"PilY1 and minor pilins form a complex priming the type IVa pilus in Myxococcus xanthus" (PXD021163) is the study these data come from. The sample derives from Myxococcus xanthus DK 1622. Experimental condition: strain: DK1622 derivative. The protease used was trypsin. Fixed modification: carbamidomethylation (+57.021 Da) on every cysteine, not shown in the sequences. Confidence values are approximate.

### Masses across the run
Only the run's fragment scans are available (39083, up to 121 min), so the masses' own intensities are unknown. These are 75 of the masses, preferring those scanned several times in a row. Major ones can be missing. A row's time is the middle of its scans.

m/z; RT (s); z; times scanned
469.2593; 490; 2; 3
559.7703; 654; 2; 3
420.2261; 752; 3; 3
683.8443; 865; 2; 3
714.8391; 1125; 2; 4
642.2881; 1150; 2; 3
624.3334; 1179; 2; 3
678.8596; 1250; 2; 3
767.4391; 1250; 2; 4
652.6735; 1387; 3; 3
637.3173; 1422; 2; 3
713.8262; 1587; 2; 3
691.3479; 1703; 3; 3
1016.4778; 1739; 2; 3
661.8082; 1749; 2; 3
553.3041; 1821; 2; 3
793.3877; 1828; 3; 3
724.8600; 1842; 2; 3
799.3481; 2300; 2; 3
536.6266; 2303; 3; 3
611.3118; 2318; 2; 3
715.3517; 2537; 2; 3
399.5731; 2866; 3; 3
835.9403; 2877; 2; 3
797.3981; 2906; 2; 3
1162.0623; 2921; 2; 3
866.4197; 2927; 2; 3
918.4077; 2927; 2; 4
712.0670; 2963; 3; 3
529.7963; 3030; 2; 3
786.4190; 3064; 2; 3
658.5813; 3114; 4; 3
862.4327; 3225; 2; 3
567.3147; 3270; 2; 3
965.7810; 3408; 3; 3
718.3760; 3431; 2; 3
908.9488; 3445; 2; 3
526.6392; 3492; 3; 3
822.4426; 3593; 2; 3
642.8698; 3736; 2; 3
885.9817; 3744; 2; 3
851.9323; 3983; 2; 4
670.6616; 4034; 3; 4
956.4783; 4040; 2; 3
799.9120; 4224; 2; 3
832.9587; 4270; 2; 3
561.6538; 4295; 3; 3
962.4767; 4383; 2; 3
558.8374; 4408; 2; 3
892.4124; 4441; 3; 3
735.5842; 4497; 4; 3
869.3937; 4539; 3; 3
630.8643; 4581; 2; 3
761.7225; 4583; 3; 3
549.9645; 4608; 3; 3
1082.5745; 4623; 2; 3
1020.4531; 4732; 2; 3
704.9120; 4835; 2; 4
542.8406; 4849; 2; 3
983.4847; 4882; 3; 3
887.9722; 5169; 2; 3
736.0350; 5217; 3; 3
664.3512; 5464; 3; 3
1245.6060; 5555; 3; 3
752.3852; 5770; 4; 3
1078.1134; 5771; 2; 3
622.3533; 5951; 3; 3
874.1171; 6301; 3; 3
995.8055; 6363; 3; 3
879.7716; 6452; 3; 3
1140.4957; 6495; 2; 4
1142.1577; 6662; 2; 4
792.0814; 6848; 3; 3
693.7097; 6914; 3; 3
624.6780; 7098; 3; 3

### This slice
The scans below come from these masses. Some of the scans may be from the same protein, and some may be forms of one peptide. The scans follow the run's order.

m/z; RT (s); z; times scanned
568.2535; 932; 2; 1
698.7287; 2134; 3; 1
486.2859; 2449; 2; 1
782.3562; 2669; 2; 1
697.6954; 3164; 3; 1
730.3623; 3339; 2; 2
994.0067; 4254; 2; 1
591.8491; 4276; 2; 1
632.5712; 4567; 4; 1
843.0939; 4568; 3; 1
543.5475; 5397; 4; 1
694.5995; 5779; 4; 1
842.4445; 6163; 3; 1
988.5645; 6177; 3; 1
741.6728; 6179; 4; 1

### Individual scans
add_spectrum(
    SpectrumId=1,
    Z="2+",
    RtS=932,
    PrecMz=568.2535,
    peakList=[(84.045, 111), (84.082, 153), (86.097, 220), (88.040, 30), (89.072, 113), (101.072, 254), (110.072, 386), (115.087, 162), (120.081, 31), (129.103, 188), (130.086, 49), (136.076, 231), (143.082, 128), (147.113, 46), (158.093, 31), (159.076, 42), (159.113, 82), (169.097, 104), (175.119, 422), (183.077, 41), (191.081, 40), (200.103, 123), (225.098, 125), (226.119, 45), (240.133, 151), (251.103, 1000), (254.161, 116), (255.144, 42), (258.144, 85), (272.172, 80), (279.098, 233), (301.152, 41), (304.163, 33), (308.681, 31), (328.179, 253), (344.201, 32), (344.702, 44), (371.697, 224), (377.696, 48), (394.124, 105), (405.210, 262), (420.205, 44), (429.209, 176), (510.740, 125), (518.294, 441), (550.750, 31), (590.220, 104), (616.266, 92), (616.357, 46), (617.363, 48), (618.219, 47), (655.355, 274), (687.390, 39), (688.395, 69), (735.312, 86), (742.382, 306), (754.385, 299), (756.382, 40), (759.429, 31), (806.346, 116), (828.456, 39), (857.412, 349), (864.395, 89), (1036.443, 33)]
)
Proposed sequence: DYDSHLTER
Chance of being right: 0.99
Other candidates: none close
Protein: Dipeptidyl peptidase IV (dpp4, Q1DEY9)
Annotation:
  84.045 imm. E-H2O
  86.097 imm. L/I
  88.040 a1
  110.072 imm. H
  136.076 imm. Y
  158.093 y1-NH3
  175.119 y1
  225.098 internal SH
  251.103 a2
  279.098 b2
  304.163 y2
  328.179 y5 2+
  371.697 y6 2+
  394.124 b3
  405.210 y3
  420.205 y7-H2O 2+
  429.209 y7 2+
  510.740 y8 2+
  518.294 y4
  590.220 a5
  618.219 b5
  655.355 y5
  742.382 y6
  857.412 y7

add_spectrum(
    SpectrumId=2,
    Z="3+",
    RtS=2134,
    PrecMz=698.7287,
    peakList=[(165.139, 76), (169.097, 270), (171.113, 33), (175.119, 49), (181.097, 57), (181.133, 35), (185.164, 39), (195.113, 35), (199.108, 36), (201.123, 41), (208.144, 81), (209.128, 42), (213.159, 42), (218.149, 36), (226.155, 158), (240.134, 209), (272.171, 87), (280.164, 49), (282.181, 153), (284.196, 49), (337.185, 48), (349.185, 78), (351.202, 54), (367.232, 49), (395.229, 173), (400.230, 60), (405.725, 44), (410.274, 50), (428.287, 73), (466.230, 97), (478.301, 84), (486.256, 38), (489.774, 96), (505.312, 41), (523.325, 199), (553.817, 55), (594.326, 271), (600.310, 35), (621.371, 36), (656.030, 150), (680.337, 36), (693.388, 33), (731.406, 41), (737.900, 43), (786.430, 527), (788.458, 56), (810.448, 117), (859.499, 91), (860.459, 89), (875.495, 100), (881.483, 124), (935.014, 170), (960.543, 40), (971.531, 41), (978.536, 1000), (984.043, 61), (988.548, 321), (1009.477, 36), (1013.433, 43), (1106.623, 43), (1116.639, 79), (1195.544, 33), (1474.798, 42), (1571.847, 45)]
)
Proposed sequence: KPPTVPPAAEKPALPAEQPR
Chance of being right: 0.99
Other candidates: none close
Protein: Signal recognition particle receptor FtsY (ftsY, Q1D0F1)
Annotation:
  169.097 internal PA
  171.113 internal PT-CO
  175.119 y1
  181.097 internal PT-H2O
  195.113 internal PP
  199.108 internal PT
  201.123 internal TV
  208.144 b2-H2O
  209.128 b2-NH3
  226.155 b2
  240.134 internal PAA
  272.171 y2
  282.181 internal PAL
  337.185 internal PPAA
  349.185 y6 2+
  395.229 internal PPTV
  400.230 y3
  405.725 y7 2+
  410.274 internal KPAL
  466.230 internal PPAAE
  486.256 b10-NH3 2+
  489.774 y9 2+
  505.312 b5-H2O
  523.325 b5
  553.817 y10 2+
  594.326 internal PPAAEK
  600.310 y5
  656.030 y19 3+
  680.337 y6-NH3
  737.900 y14 2+
  786.430 y15 2+
  788.458 b8
  810.448 y7
  859.499 b9
  881.483 y8
  935.014 y18 2+
  960.543 b19 2+
  971.531 b10-NH3
  978.536 y9
  988.548 b10
  1106.623 y10
  1116.639 b11
  1474.798 y14
  1571.847 y15

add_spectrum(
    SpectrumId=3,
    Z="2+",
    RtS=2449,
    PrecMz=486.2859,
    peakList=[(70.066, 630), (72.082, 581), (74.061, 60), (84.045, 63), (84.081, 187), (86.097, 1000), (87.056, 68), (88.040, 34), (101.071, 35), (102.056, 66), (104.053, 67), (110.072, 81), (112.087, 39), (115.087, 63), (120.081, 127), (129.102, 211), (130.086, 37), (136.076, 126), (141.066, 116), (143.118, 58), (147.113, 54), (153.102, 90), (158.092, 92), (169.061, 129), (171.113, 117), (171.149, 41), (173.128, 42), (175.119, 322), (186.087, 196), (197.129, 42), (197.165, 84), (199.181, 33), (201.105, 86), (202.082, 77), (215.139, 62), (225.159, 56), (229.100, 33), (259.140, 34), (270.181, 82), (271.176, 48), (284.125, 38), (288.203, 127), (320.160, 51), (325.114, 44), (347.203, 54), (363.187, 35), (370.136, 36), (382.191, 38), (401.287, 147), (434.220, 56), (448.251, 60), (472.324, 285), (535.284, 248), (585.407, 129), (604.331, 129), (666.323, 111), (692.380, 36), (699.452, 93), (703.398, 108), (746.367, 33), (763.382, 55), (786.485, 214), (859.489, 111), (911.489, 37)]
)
Proposed sequence: ANSNLAILR
Chance of being right: 0.99
Other candidates: none close
Protein: Diaminopimelate decarboxylase (lysA, Q1CZV7)
Annotation:
  86.097 imm. L/I
  87.056 imm. N
  112.087 imm. R-NH3
  158.092 a2
  169.061 b2-NH3
  175.119 y1
  186.087 b2
  271.176 y2-NH3
  288.203 y2
  370.136 b4-NH3
  401.287 y3
  472.324 y4
  585.407 y5
  699.452 y6
  786.485 y7
Probable co-eluting peptide: IGVVGLASEK, 2+, precursor 486.79. Ions: y1 147.113, b2 171.113, b3 270.181, y3 363.187, y6 604.331, y7 703.398, y9 859.489

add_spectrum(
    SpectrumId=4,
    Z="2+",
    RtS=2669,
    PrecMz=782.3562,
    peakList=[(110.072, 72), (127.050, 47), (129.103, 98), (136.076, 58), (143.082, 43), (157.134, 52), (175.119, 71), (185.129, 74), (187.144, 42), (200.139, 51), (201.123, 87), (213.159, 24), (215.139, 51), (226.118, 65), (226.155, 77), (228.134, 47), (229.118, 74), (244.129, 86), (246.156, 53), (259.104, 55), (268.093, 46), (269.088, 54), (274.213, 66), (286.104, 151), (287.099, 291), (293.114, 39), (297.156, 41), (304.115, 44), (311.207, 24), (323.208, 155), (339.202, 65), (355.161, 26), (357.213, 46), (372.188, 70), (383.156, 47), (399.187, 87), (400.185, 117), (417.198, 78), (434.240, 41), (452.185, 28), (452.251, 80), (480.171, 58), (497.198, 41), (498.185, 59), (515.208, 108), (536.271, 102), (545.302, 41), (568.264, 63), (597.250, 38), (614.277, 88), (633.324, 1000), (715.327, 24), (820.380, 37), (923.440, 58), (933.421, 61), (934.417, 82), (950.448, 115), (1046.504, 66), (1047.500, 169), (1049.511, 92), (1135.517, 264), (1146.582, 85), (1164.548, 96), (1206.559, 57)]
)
Proposed sequence: unidentified

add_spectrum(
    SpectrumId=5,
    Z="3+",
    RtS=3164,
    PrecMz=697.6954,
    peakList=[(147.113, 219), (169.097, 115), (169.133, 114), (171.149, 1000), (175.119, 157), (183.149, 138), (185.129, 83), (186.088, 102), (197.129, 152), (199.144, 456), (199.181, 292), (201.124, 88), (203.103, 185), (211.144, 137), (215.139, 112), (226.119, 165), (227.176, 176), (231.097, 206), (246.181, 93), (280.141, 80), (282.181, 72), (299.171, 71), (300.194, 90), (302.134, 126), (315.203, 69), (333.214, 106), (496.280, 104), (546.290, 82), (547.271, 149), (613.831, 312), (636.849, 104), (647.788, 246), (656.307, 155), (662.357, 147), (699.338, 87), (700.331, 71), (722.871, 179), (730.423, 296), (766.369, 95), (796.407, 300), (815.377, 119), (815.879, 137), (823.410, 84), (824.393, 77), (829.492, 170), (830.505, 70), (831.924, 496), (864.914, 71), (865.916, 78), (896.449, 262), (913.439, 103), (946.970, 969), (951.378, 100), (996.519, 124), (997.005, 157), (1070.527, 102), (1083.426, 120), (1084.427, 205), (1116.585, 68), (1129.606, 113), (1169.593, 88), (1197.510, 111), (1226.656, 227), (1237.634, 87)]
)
Proposed sequence: VVTEAFGDRPHLICYSVK
Chance of being right: 0.99
Other candidates: none close
Protein: Diaminopimelate decarboxylase (lysA, Q1CZV7)
Annotation:
  147.113 y1
  171.149 a2
  199.144 b2
  199.181 internal LI-CO
  201.124 internal VT
  203.103 internal TE-CO
  227.176 internal LI
  231.097 internal TE
  246.181 y2
  282.181 b3-H2O
  300.194 b3
  302.134 internal TEA
  315.203 y3-H2O
  333.214 y3
  496.280 y4
  636.849 y10 2+
  656.307 y5
  722.871 y12 2+
  796.407 y13 2+
  823.410 y14-NH3 2+
  831.924 y14 2+
  896.449 y15 2+
  946.970 y16 2+
  1116.585 y9

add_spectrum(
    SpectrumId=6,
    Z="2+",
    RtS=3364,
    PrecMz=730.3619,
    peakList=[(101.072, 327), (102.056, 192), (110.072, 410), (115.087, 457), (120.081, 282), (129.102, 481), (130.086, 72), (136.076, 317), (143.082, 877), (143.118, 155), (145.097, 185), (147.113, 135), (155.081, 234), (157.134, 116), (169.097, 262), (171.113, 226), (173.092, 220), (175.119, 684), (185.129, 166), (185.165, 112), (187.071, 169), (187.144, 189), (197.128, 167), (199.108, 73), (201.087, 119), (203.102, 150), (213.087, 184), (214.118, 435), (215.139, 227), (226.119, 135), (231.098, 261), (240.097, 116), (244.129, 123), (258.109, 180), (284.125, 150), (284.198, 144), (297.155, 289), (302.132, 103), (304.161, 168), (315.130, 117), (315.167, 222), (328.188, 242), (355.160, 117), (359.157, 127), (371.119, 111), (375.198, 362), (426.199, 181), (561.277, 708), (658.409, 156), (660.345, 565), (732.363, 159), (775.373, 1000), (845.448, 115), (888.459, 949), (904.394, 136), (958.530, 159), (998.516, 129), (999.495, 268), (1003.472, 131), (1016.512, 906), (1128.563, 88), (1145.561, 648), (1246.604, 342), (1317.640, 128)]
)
Proposed sequence: AAATEQLDVWAER
Chance of being right: 0.99
Other candidates: none close
Protein: Signal recognition particle receptor FtsY (ftsY, Q1D0F1)
Annotation:
  101.072 imm. Q
  102.056 imm. E
  115.087 a2
  143.082 b2
  145.097 internal AT-CO
  155.081 internal AT-H2O
  173.092 internal AT
  175.119 y1
  201.087 internal AE
  203.102 internal TE-CO
  213.087 internal TE-H2O
  214.118 b3
  226.119 internal AAT-H2O
  231.098 internal TE
  240.097 internal EQ-H2O
  244.129 internal AAT
  258.109 internal EQ
  284.125 internal ATE-H2O
  297.155 b4-H2O
  302.132 internal ATE
  304.161 y2
  315.167 b4
  328.188 internal LDV
  359.157 internal TEQ
  375.198 y3
  426.199 b5-H2O
  561.277 y4
  660.345 y5
  775.373 y6
  888.459 y7
  999.495 y8-NH3
  1016.512 y8
  1145.561 y9
  1246.604 y10
  1317.640 y11

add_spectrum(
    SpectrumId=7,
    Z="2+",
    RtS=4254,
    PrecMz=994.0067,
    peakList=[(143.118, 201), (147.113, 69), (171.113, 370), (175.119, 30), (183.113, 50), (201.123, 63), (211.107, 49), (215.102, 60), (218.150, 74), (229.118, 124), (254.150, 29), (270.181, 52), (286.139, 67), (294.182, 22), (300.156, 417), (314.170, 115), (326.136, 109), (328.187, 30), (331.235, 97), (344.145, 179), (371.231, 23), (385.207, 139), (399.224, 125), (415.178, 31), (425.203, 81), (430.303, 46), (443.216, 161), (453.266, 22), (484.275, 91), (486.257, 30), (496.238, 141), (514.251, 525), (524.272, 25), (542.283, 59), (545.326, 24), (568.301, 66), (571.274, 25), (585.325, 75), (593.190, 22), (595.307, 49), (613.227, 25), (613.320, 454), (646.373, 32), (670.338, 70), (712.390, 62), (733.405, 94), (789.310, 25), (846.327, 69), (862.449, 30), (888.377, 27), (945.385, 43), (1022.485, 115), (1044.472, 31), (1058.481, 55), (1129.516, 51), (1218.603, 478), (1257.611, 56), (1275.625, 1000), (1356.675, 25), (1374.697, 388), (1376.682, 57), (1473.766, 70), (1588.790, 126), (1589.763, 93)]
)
Proposed sequence: AVEVDVVGPVCESTDVLAK
Chance of being right: 0.99
Other candidates: none close
Protein: Diaminopimelate decarboxylase (lysA, Q1CZV7)
Annotation:
  143.118 a2
  147.113 y1
  171.113 b2
  201.123 y2-NH3
  211.107 internal VE-H2O
  215.102 internal VD
  218.150 y2
  229.118 internal VE
  254.150 internal VGP
  300.156 b3
  314.170 internal VDV
  326.136 internal EVD-H2O
  328.187 internal VEV
  331.235 y3
  344.145 internal EVD
  371.231 a4
  399.224 b4
  430.303 y4
  443.216 internal VEVD
  486.257 a5
  496.238 b5-H2O
  514.251 b5
  545.326 y5
  585.325 a6
  595.307 b6-H2O
  613.320 b6
  646.373 y6
  712.390 b7
  733.405 y7
  862.449 y8
  1022.485 y9
  1218.603 y11
  1257.611 y12-H2O
  1275.625 y12
  1356.675 y13-H2O
  1374.697 y13
  1473.766 y14
  1588.790 y15

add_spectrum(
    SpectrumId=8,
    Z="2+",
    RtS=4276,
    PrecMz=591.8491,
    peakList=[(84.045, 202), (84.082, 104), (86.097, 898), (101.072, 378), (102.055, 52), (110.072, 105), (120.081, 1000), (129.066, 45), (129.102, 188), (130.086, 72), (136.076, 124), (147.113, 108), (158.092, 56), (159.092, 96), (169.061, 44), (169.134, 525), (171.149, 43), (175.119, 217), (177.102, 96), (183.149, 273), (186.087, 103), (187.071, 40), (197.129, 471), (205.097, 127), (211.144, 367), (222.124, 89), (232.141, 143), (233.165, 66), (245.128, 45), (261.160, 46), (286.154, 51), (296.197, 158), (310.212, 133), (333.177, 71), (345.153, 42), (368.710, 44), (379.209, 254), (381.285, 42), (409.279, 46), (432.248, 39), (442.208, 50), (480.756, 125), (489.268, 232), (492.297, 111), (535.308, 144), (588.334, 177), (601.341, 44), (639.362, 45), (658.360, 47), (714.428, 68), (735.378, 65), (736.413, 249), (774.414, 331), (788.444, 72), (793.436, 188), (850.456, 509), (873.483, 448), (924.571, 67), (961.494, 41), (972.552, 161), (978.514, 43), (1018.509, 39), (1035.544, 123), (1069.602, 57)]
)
Proposed sequence: LPVVWVGVGEK
Chance of being right: 0.99
Other candidates: none close
Protein: Signal recognition particle receptor FtsY (ftsY, Q1D0F1)
Annotation:
  84.045 imm. E-H2O
  84.082 imm. K-NH3
  86.097 imm. L/I
  102.055 imm. E
  129.102 y1-H2O
  130.086 y1-NH3
  147.113 y1
  159.092 imm. W
  183.149 a2
  211.144 b2
  296.197 internal PVV
  310.212 b3
  333.177 y3
  381.285 a4
  409.279 b4
  432.248 y4
  489.268 y5
  535.308 y10 2+
  588.334 y6
  774.414 y7
  873.483 y8
  972.552 y9
  1069.602 y10
Probable co-eluting peptide: FGQGGPFLFGR, 2+, precursor 591.81. Ions: y1 175.119, b2 205.097, y2 232.141, y3 379.209, y4 492.297, y5 639.362, y6 736.413, y7 793.436, y8 850.456, y9 978.514, y10 1035.544

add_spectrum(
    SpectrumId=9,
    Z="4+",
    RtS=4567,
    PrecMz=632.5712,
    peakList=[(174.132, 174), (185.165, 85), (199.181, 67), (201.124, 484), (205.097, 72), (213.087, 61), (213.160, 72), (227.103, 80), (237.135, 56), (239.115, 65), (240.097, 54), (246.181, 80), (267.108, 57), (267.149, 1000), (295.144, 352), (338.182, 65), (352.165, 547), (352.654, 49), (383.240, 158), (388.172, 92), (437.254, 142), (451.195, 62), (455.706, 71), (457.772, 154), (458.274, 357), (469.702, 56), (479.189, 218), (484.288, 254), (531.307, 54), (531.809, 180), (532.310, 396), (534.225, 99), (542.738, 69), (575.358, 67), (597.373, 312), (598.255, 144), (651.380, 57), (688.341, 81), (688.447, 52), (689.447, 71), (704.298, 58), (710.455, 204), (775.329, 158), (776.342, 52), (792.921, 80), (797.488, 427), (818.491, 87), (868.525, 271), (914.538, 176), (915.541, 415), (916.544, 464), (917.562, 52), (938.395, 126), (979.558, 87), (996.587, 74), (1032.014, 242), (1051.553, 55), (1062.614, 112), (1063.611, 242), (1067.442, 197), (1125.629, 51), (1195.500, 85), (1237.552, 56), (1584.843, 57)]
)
Proposed sequence: FFGLPDEHPQAYEQASLLTHVK
Chance of being right: 0.99
Other candidates: none close
Protein: Dipeptidyl peptidase IV (dpp4, Q1DEY9)
Annotation:
  201.124 internal SL
  205.097 internal FG
  213.087 internal PD
  237.135 internal HV
  239.115 internal TH
  246.181 y2
  267.108 internal EH
  267.149 a2
  295.144 b2
  338.182 internal THV
  352.165 b3
  383.240 y3
  479.189 internal PDEH
  484.288 y4
  597.373 y5
  688.341 y18 3+
  704.298 internal PDEHPQ
  710.455 y6
  792.921 y14 2+
  797.488 y7
  868.525 y8
  979.558 y9-NH3
  996.587 y9
  1032.014 y18 2+
  1125.629 y10
  1584.843 y14

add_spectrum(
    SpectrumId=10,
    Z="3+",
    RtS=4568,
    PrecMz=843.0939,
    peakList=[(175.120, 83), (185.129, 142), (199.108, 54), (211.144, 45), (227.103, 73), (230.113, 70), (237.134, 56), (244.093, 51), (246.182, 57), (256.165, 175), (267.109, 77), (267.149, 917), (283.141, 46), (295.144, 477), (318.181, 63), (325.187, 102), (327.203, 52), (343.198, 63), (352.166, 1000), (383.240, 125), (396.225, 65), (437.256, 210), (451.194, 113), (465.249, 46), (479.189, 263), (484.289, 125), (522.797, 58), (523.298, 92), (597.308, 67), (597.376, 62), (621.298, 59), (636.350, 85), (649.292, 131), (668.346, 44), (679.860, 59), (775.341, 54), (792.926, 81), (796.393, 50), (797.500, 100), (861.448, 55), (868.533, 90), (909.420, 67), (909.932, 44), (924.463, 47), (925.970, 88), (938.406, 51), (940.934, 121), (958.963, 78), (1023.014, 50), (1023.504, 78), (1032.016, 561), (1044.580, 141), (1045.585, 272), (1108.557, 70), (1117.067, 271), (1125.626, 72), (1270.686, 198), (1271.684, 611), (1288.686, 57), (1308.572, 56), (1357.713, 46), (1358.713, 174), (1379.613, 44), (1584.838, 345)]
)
The same neutral mass as scan 9, in a different charge state and at about the same time. Recurring here: that scan's y4, y5, y7, y8, y10, y14, y14 2+ and y18 2+.
Proposed sequence: FFGLPDEHPQAYEQASLLTHVK
Chance of being right: 0.99
Other candidates: none close
Protein: Dipeptidyl peptidase IV (dpp4, Q1DEY9)
Annotation:
  211.144 internal LP
  237.134 internal HV
  246.182 y2
  267.109 internal EH
  267.149 a2
  295.144 b2
  318.181 internal FGL
  352.166 b3
  383.240 y3
  437.256 a4
  465.249 b4
  479.189 internal PDEH
  484.289 y4
  597.376 y5
  792.926 y14 2+
  797.500 y7
  861.448 y15 2+
  868.533 y8
  909.420 b16 2+
  925.970 y16 2+
  1023.014 y18-H2O 2+
  1023.504 y18-NH3 2+
  1032.016 y18 2+
  1108.557 y20-NH3 2+
  1117.067 y20 2+
  1125.626 y10
  1270.686 y11-H2O
  1271.684 y11-NH3
  1288.686 y11
  1584.838 y14
Probable co-eluting peptide: LAAASPEPAEQLAFLR, 2+, precursor 842.46. Ions: y1 175.120, b2 185.129, b3 256.165, b4 327.203, y9 1044.580, y12 1357.713

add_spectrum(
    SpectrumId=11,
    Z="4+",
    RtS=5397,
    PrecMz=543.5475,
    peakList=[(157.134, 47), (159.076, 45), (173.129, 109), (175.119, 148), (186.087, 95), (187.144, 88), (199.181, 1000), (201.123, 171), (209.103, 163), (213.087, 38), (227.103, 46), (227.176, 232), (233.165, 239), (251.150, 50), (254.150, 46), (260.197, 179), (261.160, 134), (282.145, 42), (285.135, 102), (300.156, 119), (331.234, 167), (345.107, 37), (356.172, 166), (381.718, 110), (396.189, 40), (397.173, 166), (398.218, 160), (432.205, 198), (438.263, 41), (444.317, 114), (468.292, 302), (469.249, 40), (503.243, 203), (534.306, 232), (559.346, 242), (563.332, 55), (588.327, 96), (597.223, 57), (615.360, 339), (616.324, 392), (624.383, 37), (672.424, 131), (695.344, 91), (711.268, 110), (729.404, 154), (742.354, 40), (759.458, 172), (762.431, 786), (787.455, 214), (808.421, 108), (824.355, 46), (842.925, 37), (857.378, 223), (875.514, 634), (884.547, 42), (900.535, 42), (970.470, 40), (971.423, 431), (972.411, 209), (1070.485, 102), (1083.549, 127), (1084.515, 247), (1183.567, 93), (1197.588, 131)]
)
Proposed sequence: LLFIHGTADDNVLFFHALK
Chance of being right: 0.99
Other candidates: none close
Protein: Dipeptidyl peptidase IV (dpp4, Q1DEY9)
Annotation:
  199.181 a2
  227.176 b2
  260.197 y2
  331.234 y3
  345.107 internal DDN
  356.172 internal FHA
  381.718 y6 2+
  398.218 internal FIH
  432.205 internal FFH
  438.263 y7 2+
  468.292 y4
  503.243 internal FFHA
  615.360 y5
  624.383 b5
  762.431 y6
  842.925 y15 2+
  875.514 y7
  1083.549 b10
  1197.588 b11

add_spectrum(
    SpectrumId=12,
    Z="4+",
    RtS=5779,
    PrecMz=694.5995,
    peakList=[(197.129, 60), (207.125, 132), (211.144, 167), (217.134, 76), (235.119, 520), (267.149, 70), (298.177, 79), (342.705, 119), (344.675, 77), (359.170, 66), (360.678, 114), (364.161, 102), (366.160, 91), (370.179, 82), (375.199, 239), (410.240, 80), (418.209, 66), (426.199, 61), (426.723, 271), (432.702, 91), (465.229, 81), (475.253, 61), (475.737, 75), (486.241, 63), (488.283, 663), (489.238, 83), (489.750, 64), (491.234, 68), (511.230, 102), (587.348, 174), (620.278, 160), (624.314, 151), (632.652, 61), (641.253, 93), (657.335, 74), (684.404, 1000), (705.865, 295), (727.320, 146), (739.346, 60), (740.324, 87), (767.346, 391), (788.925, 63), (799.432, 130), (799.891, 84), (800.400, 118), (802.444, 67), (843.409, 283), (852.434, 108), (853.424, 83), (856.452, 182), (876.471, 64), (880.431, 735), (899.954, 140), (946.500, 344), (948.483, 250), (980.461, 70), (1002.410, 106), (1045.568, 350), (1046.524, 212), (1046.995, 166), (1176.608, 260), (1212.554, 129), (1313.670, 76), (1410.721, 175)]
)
Proposed sequence: AGQPHEFLPLSGMPHMVFDPVLAER
Chance of being right: 0.99
Other candidates: none close
Protein: Dipeptidyl peptidase IV (dpp4, Q1DEY9)
Annotation:
  197.129 internal PV
  207.125 internal PH-CO
  211.144 internal LP
  235.119 internal PH
  298.177 internal PLS
  342.705 y6 2+
  364.161 internal PHE
  366.160 internal MPH
  375.199 y3
  465.229 internal PHMV
  486.241 internal PLSGM
  488.283 y4
  491.234 b5
  511.230 internal PHEF
  587.348 y5
  620.278 b6
  624.314 internal PHEFL
  632.652 y17 3+
  657.335 y11 2+
  684.404 y6
  705.865 y12 2+
  727.320 internal PHMVFD
  767.346 b7
  799.432 y7
  799.891 y14 2+
  843.409 y15 2+
  852.434 a8
  880.431 b8
  899.954 y16 2+
  946.500 y8
  948.483 y17 2+
  980.461 b18-NH3 2+
  1045.568 y9
  1176.608 y10
  1313.670 y11
  1410.721 y12

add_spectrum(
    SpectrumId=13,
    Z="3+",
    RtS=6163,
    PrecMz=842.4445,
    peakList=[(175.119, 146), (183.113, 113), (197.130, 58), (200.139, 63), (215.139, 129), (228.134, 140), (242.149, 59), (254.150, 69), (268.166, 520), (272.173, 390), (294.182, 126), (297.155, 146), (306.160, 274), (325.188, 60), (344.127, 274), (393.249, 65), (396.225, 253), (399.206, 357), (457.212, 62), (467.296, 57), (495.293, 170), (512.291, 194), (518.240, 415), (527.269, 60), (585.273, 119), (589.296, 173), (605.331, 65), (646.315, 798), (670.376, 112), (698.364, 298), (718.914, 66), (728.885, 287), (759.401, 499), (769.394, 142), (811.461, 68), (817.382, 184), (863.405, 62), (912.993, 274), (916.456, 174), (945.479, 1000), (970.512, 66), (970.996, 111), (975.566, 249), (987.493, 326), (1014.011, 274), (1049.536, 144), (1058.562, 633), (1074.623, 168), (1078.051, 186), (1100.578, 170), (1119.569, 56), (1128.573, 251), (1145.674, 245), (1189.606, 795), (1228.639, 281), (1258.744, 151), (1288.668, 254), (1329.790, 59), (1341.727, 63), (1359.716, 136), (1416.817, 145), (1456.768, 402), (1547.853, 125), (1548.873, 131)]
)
Proposed sequence: VGITGASN[Deamidated]GGYMSALAVLTRPDVFK
Chance of being right: 0.98
Other candidates: none close
Protein: Dipeptidyl peptidase IV (dpp4, Q1DEY9)
Annotation:
  197.130 y3 2+
  294.182 y2
  393.249 y3
  605.331 y5
  912.993 y17 2+
  970.512 y18 2+
  975.566 y8
  1014.011 y19 2+
  1049.536 y20 2+
  1074.623 y9
  1078.051 y21 2+
  1119.569 y22-H2O 2+
  1128.573 y22 2+
  1145.674 y10
  1258.744 y11
  1329.790 y12
  1416.817 y13
  1547.853 y14

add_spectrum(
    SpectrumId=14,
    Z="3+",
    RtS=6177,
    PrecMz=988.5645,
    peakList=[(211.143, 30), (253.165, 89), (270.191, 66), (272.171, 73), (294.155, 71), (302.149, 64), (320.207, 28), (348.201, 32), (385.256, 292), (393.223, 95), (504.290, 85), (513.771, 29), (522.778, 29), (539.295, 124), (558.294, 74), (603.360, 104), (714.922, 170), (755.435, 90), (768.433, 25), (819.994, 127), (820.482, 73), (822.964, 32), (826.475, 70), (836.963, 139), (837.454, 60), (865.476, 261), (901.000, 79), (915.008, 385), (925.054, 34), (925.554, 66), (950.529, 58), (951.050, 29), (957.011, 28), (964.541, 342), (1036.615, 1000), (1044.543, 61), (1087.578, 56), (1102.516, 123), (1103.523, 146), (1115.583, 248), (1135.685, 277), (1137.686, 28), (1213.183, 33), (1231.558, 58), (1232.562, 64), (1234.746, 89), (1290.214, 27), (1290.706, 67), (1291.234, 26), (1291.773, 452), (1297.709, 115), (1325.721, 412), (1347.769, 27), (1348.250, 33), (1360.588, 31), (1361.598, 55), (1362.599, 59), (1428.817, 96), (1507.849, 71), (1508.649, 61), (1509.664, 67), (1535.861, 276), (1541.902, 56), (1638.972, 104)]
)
Proposed sequence: LRPGDALYSAAPLPLHGVVPLAGVVDLPR
Chance of being right: 0.99
Other candidates: none close
Protein: BD-FAE-like domain-containing protein (MXAN_0913, Q1DDU9)
Annotation:
  211.143 internal PL
  253.165 b2-NH3
  270.191 b2
  272.171 y2
  294.155 internal HGV
  348.201 internal PLH
  385.256 y3
  393.223 internal HGVV
  504.290 internal PLHGV
  513.771 b10-H2O 2+
  522.778 b10 2+
  539.295 b5
  558.294 b11 2+
  603.360 internal PLHGVV
  714.922 y14 2+
  755.435 y7
  768.433 b15 2+
  819.994 y16 2+
  826.475 y8
  836.963 b16 2+
  865.476 b17 2+
  915.008 b18 2+
  925.054 y18 2+
  925.554 y18 2+ 13C
  964.541 b19 2+
  1036.615 y10
  1044.543 b10
  1115.583 b11
  1135.685 y11
  1213.183 y24 2+
  1234.746 y12
  1290.214 b26 2+
  1290.706 y26-NH3 2+
  1291.773 y13
  1325.721 b13
  1347.769 y27 2+
  1428.817 y14
  1535.861 b15
  1541.902 y15
  1638.972 y16

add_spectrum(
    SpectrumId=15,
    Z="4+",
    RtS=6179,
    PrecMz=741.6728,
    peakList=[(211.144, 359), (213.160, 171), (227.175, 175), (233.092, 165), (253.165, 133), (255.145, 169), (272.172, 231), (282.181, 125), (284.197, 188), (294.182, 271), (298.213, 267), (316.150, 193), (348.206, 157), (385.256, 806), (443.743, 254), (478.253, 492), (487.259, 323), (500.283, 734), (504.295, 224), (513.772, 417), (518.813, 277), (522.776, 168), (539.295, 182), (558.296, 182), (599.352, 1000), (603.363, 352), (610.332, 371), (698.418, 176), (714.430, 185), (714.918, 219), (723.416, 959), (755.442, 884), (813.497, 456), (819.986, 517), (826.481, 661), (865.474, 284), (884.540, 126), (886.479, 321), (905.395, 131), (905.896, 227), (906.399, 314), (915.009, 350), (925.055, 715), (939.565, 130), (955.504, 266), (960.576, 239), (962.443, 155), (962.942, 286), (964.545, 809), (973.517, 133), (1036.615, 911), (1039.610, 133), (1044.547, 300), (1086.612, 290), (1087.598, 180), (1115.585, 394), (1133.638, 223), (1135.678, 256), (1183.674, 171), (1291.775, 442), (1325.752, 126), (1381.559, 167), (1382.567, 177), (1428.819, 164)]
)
The same neutral mass as scan 14, in a different charge state and at about the same time. Shared peaks include that scan's y7, y8, y10, y11, y13, y14 2+, y16 2+ and y18 2+.
Proposed sequence: LRPGDALYSAAPLPLHGVVPLAGVVDLPR
Chance of being right: 0.90
Other candidates: none close
Protein: BD-FAE-like domain-containing protein (MXAN_0913, Q1DDU9)
Annotation:
  211.144 internal PL
  253.165 b2-NH3
  255.145 y2-NH3
  272.172 y2
  282.181 internal APL
  348.206 internal PLH
  385.256 y3
  443.743 b8 2+
  478.253 b9-H2O 2+
  487.259 b9 2+
  500.283 y4
  504.295 internal PLHGV
  513.772 b10-H2O 2+
  518.813 y10 2+
  522.776 b10 2+
  539.295 b5
  558.296 b11 2+
  599.352 y5
  603.363 internal PLHGVV
  610.332 b6
  698.418 y6
  714.918 y14 2+
  723.416 b7
  755.442 y7
  819.986 y16 2+
  826.481 y8
  865.474 b17 2+
  886.479 b8
  915.009 b18 2+
  925.055 y18 2+
  939.565 y9
  955.504 b9-H2O
  960.576 y19 2+
  964.545 b19 2+
  973.517 b9
  1036.615 y10
  1039.610 y21 2+
  1044.547 b10
  1087.598 a11
  1115.585 b11
  1133.638 b23 2+
  1135.678 y11
  1291.775 y13

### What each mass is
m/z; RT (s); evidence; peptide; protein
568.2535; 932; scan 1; DYDSHLTER; dpp4
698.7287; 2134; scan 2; KPPTVPPAAEKPALPAEQPR; ftsY
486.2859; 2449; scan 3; ANSNLAILR; lysA
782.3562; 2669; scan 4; no label; -
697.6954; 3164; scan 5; VVTEAFGDRPHLICYSVK; lysA
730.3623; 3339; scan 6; AAATEQLDVWAER; ftsY
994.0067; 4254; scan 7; AVEVDVVGPVCESTDVLAK; lysA
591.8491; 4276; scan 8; LPVVWVGVGEK; ftsY
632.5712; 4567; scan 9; FFGLPDEHPQAYEQASLLTHVK; dpp4
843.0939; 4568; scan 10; FFGLPDEHPQAYEQASLLTHVK; dpp4
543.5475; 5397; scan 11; LLFIHGTADDNVLFFHALK; dpp4
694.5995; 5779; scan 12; AGQPHEFLPLSGMPHMVFDPVLAER; dpp4
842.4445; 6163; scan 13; VGITGASN[Deamidated]GGYMSALAVLTRPDVFK; dpp4
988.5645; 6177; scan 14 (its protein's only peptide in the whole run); LRPGDALYSAAPLPLHGVVPLAGVVDLPR; BD-FAE-like domain-containing protein (Q1DDU9) (rests on one peptide)
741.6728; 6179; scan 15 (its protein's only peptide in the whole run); LRPGDALYSAAPLPLHGVVPLAGVVDLPR; BD-FAE-like domain-containing protein (Q1DDU9) (rests on one peptide)

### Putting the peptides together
- Scans 1, 9, 10, 11, 12 and 13: 5 peptides of Dipeptidyl peptidase IV (dpp4, Q1DEY9). These scans cover residues 624-648, 661-691, 699-717 and 725-749 of its 762 residues.
- Scans 2, 6 and 8: 3 peptides of Signal recognition particle receptor FtsY (ftsY, Q1D0F1). These scans cover residues 18-37, 303-315 and 435-445 of its 463 residues.
- Scans 3, 5 and 7: 3 peptides of Diaminopimelate decarboxylase (lysA, Q1CZV7). These scans cover residues 43-69 and 332-350 of its 413 residues.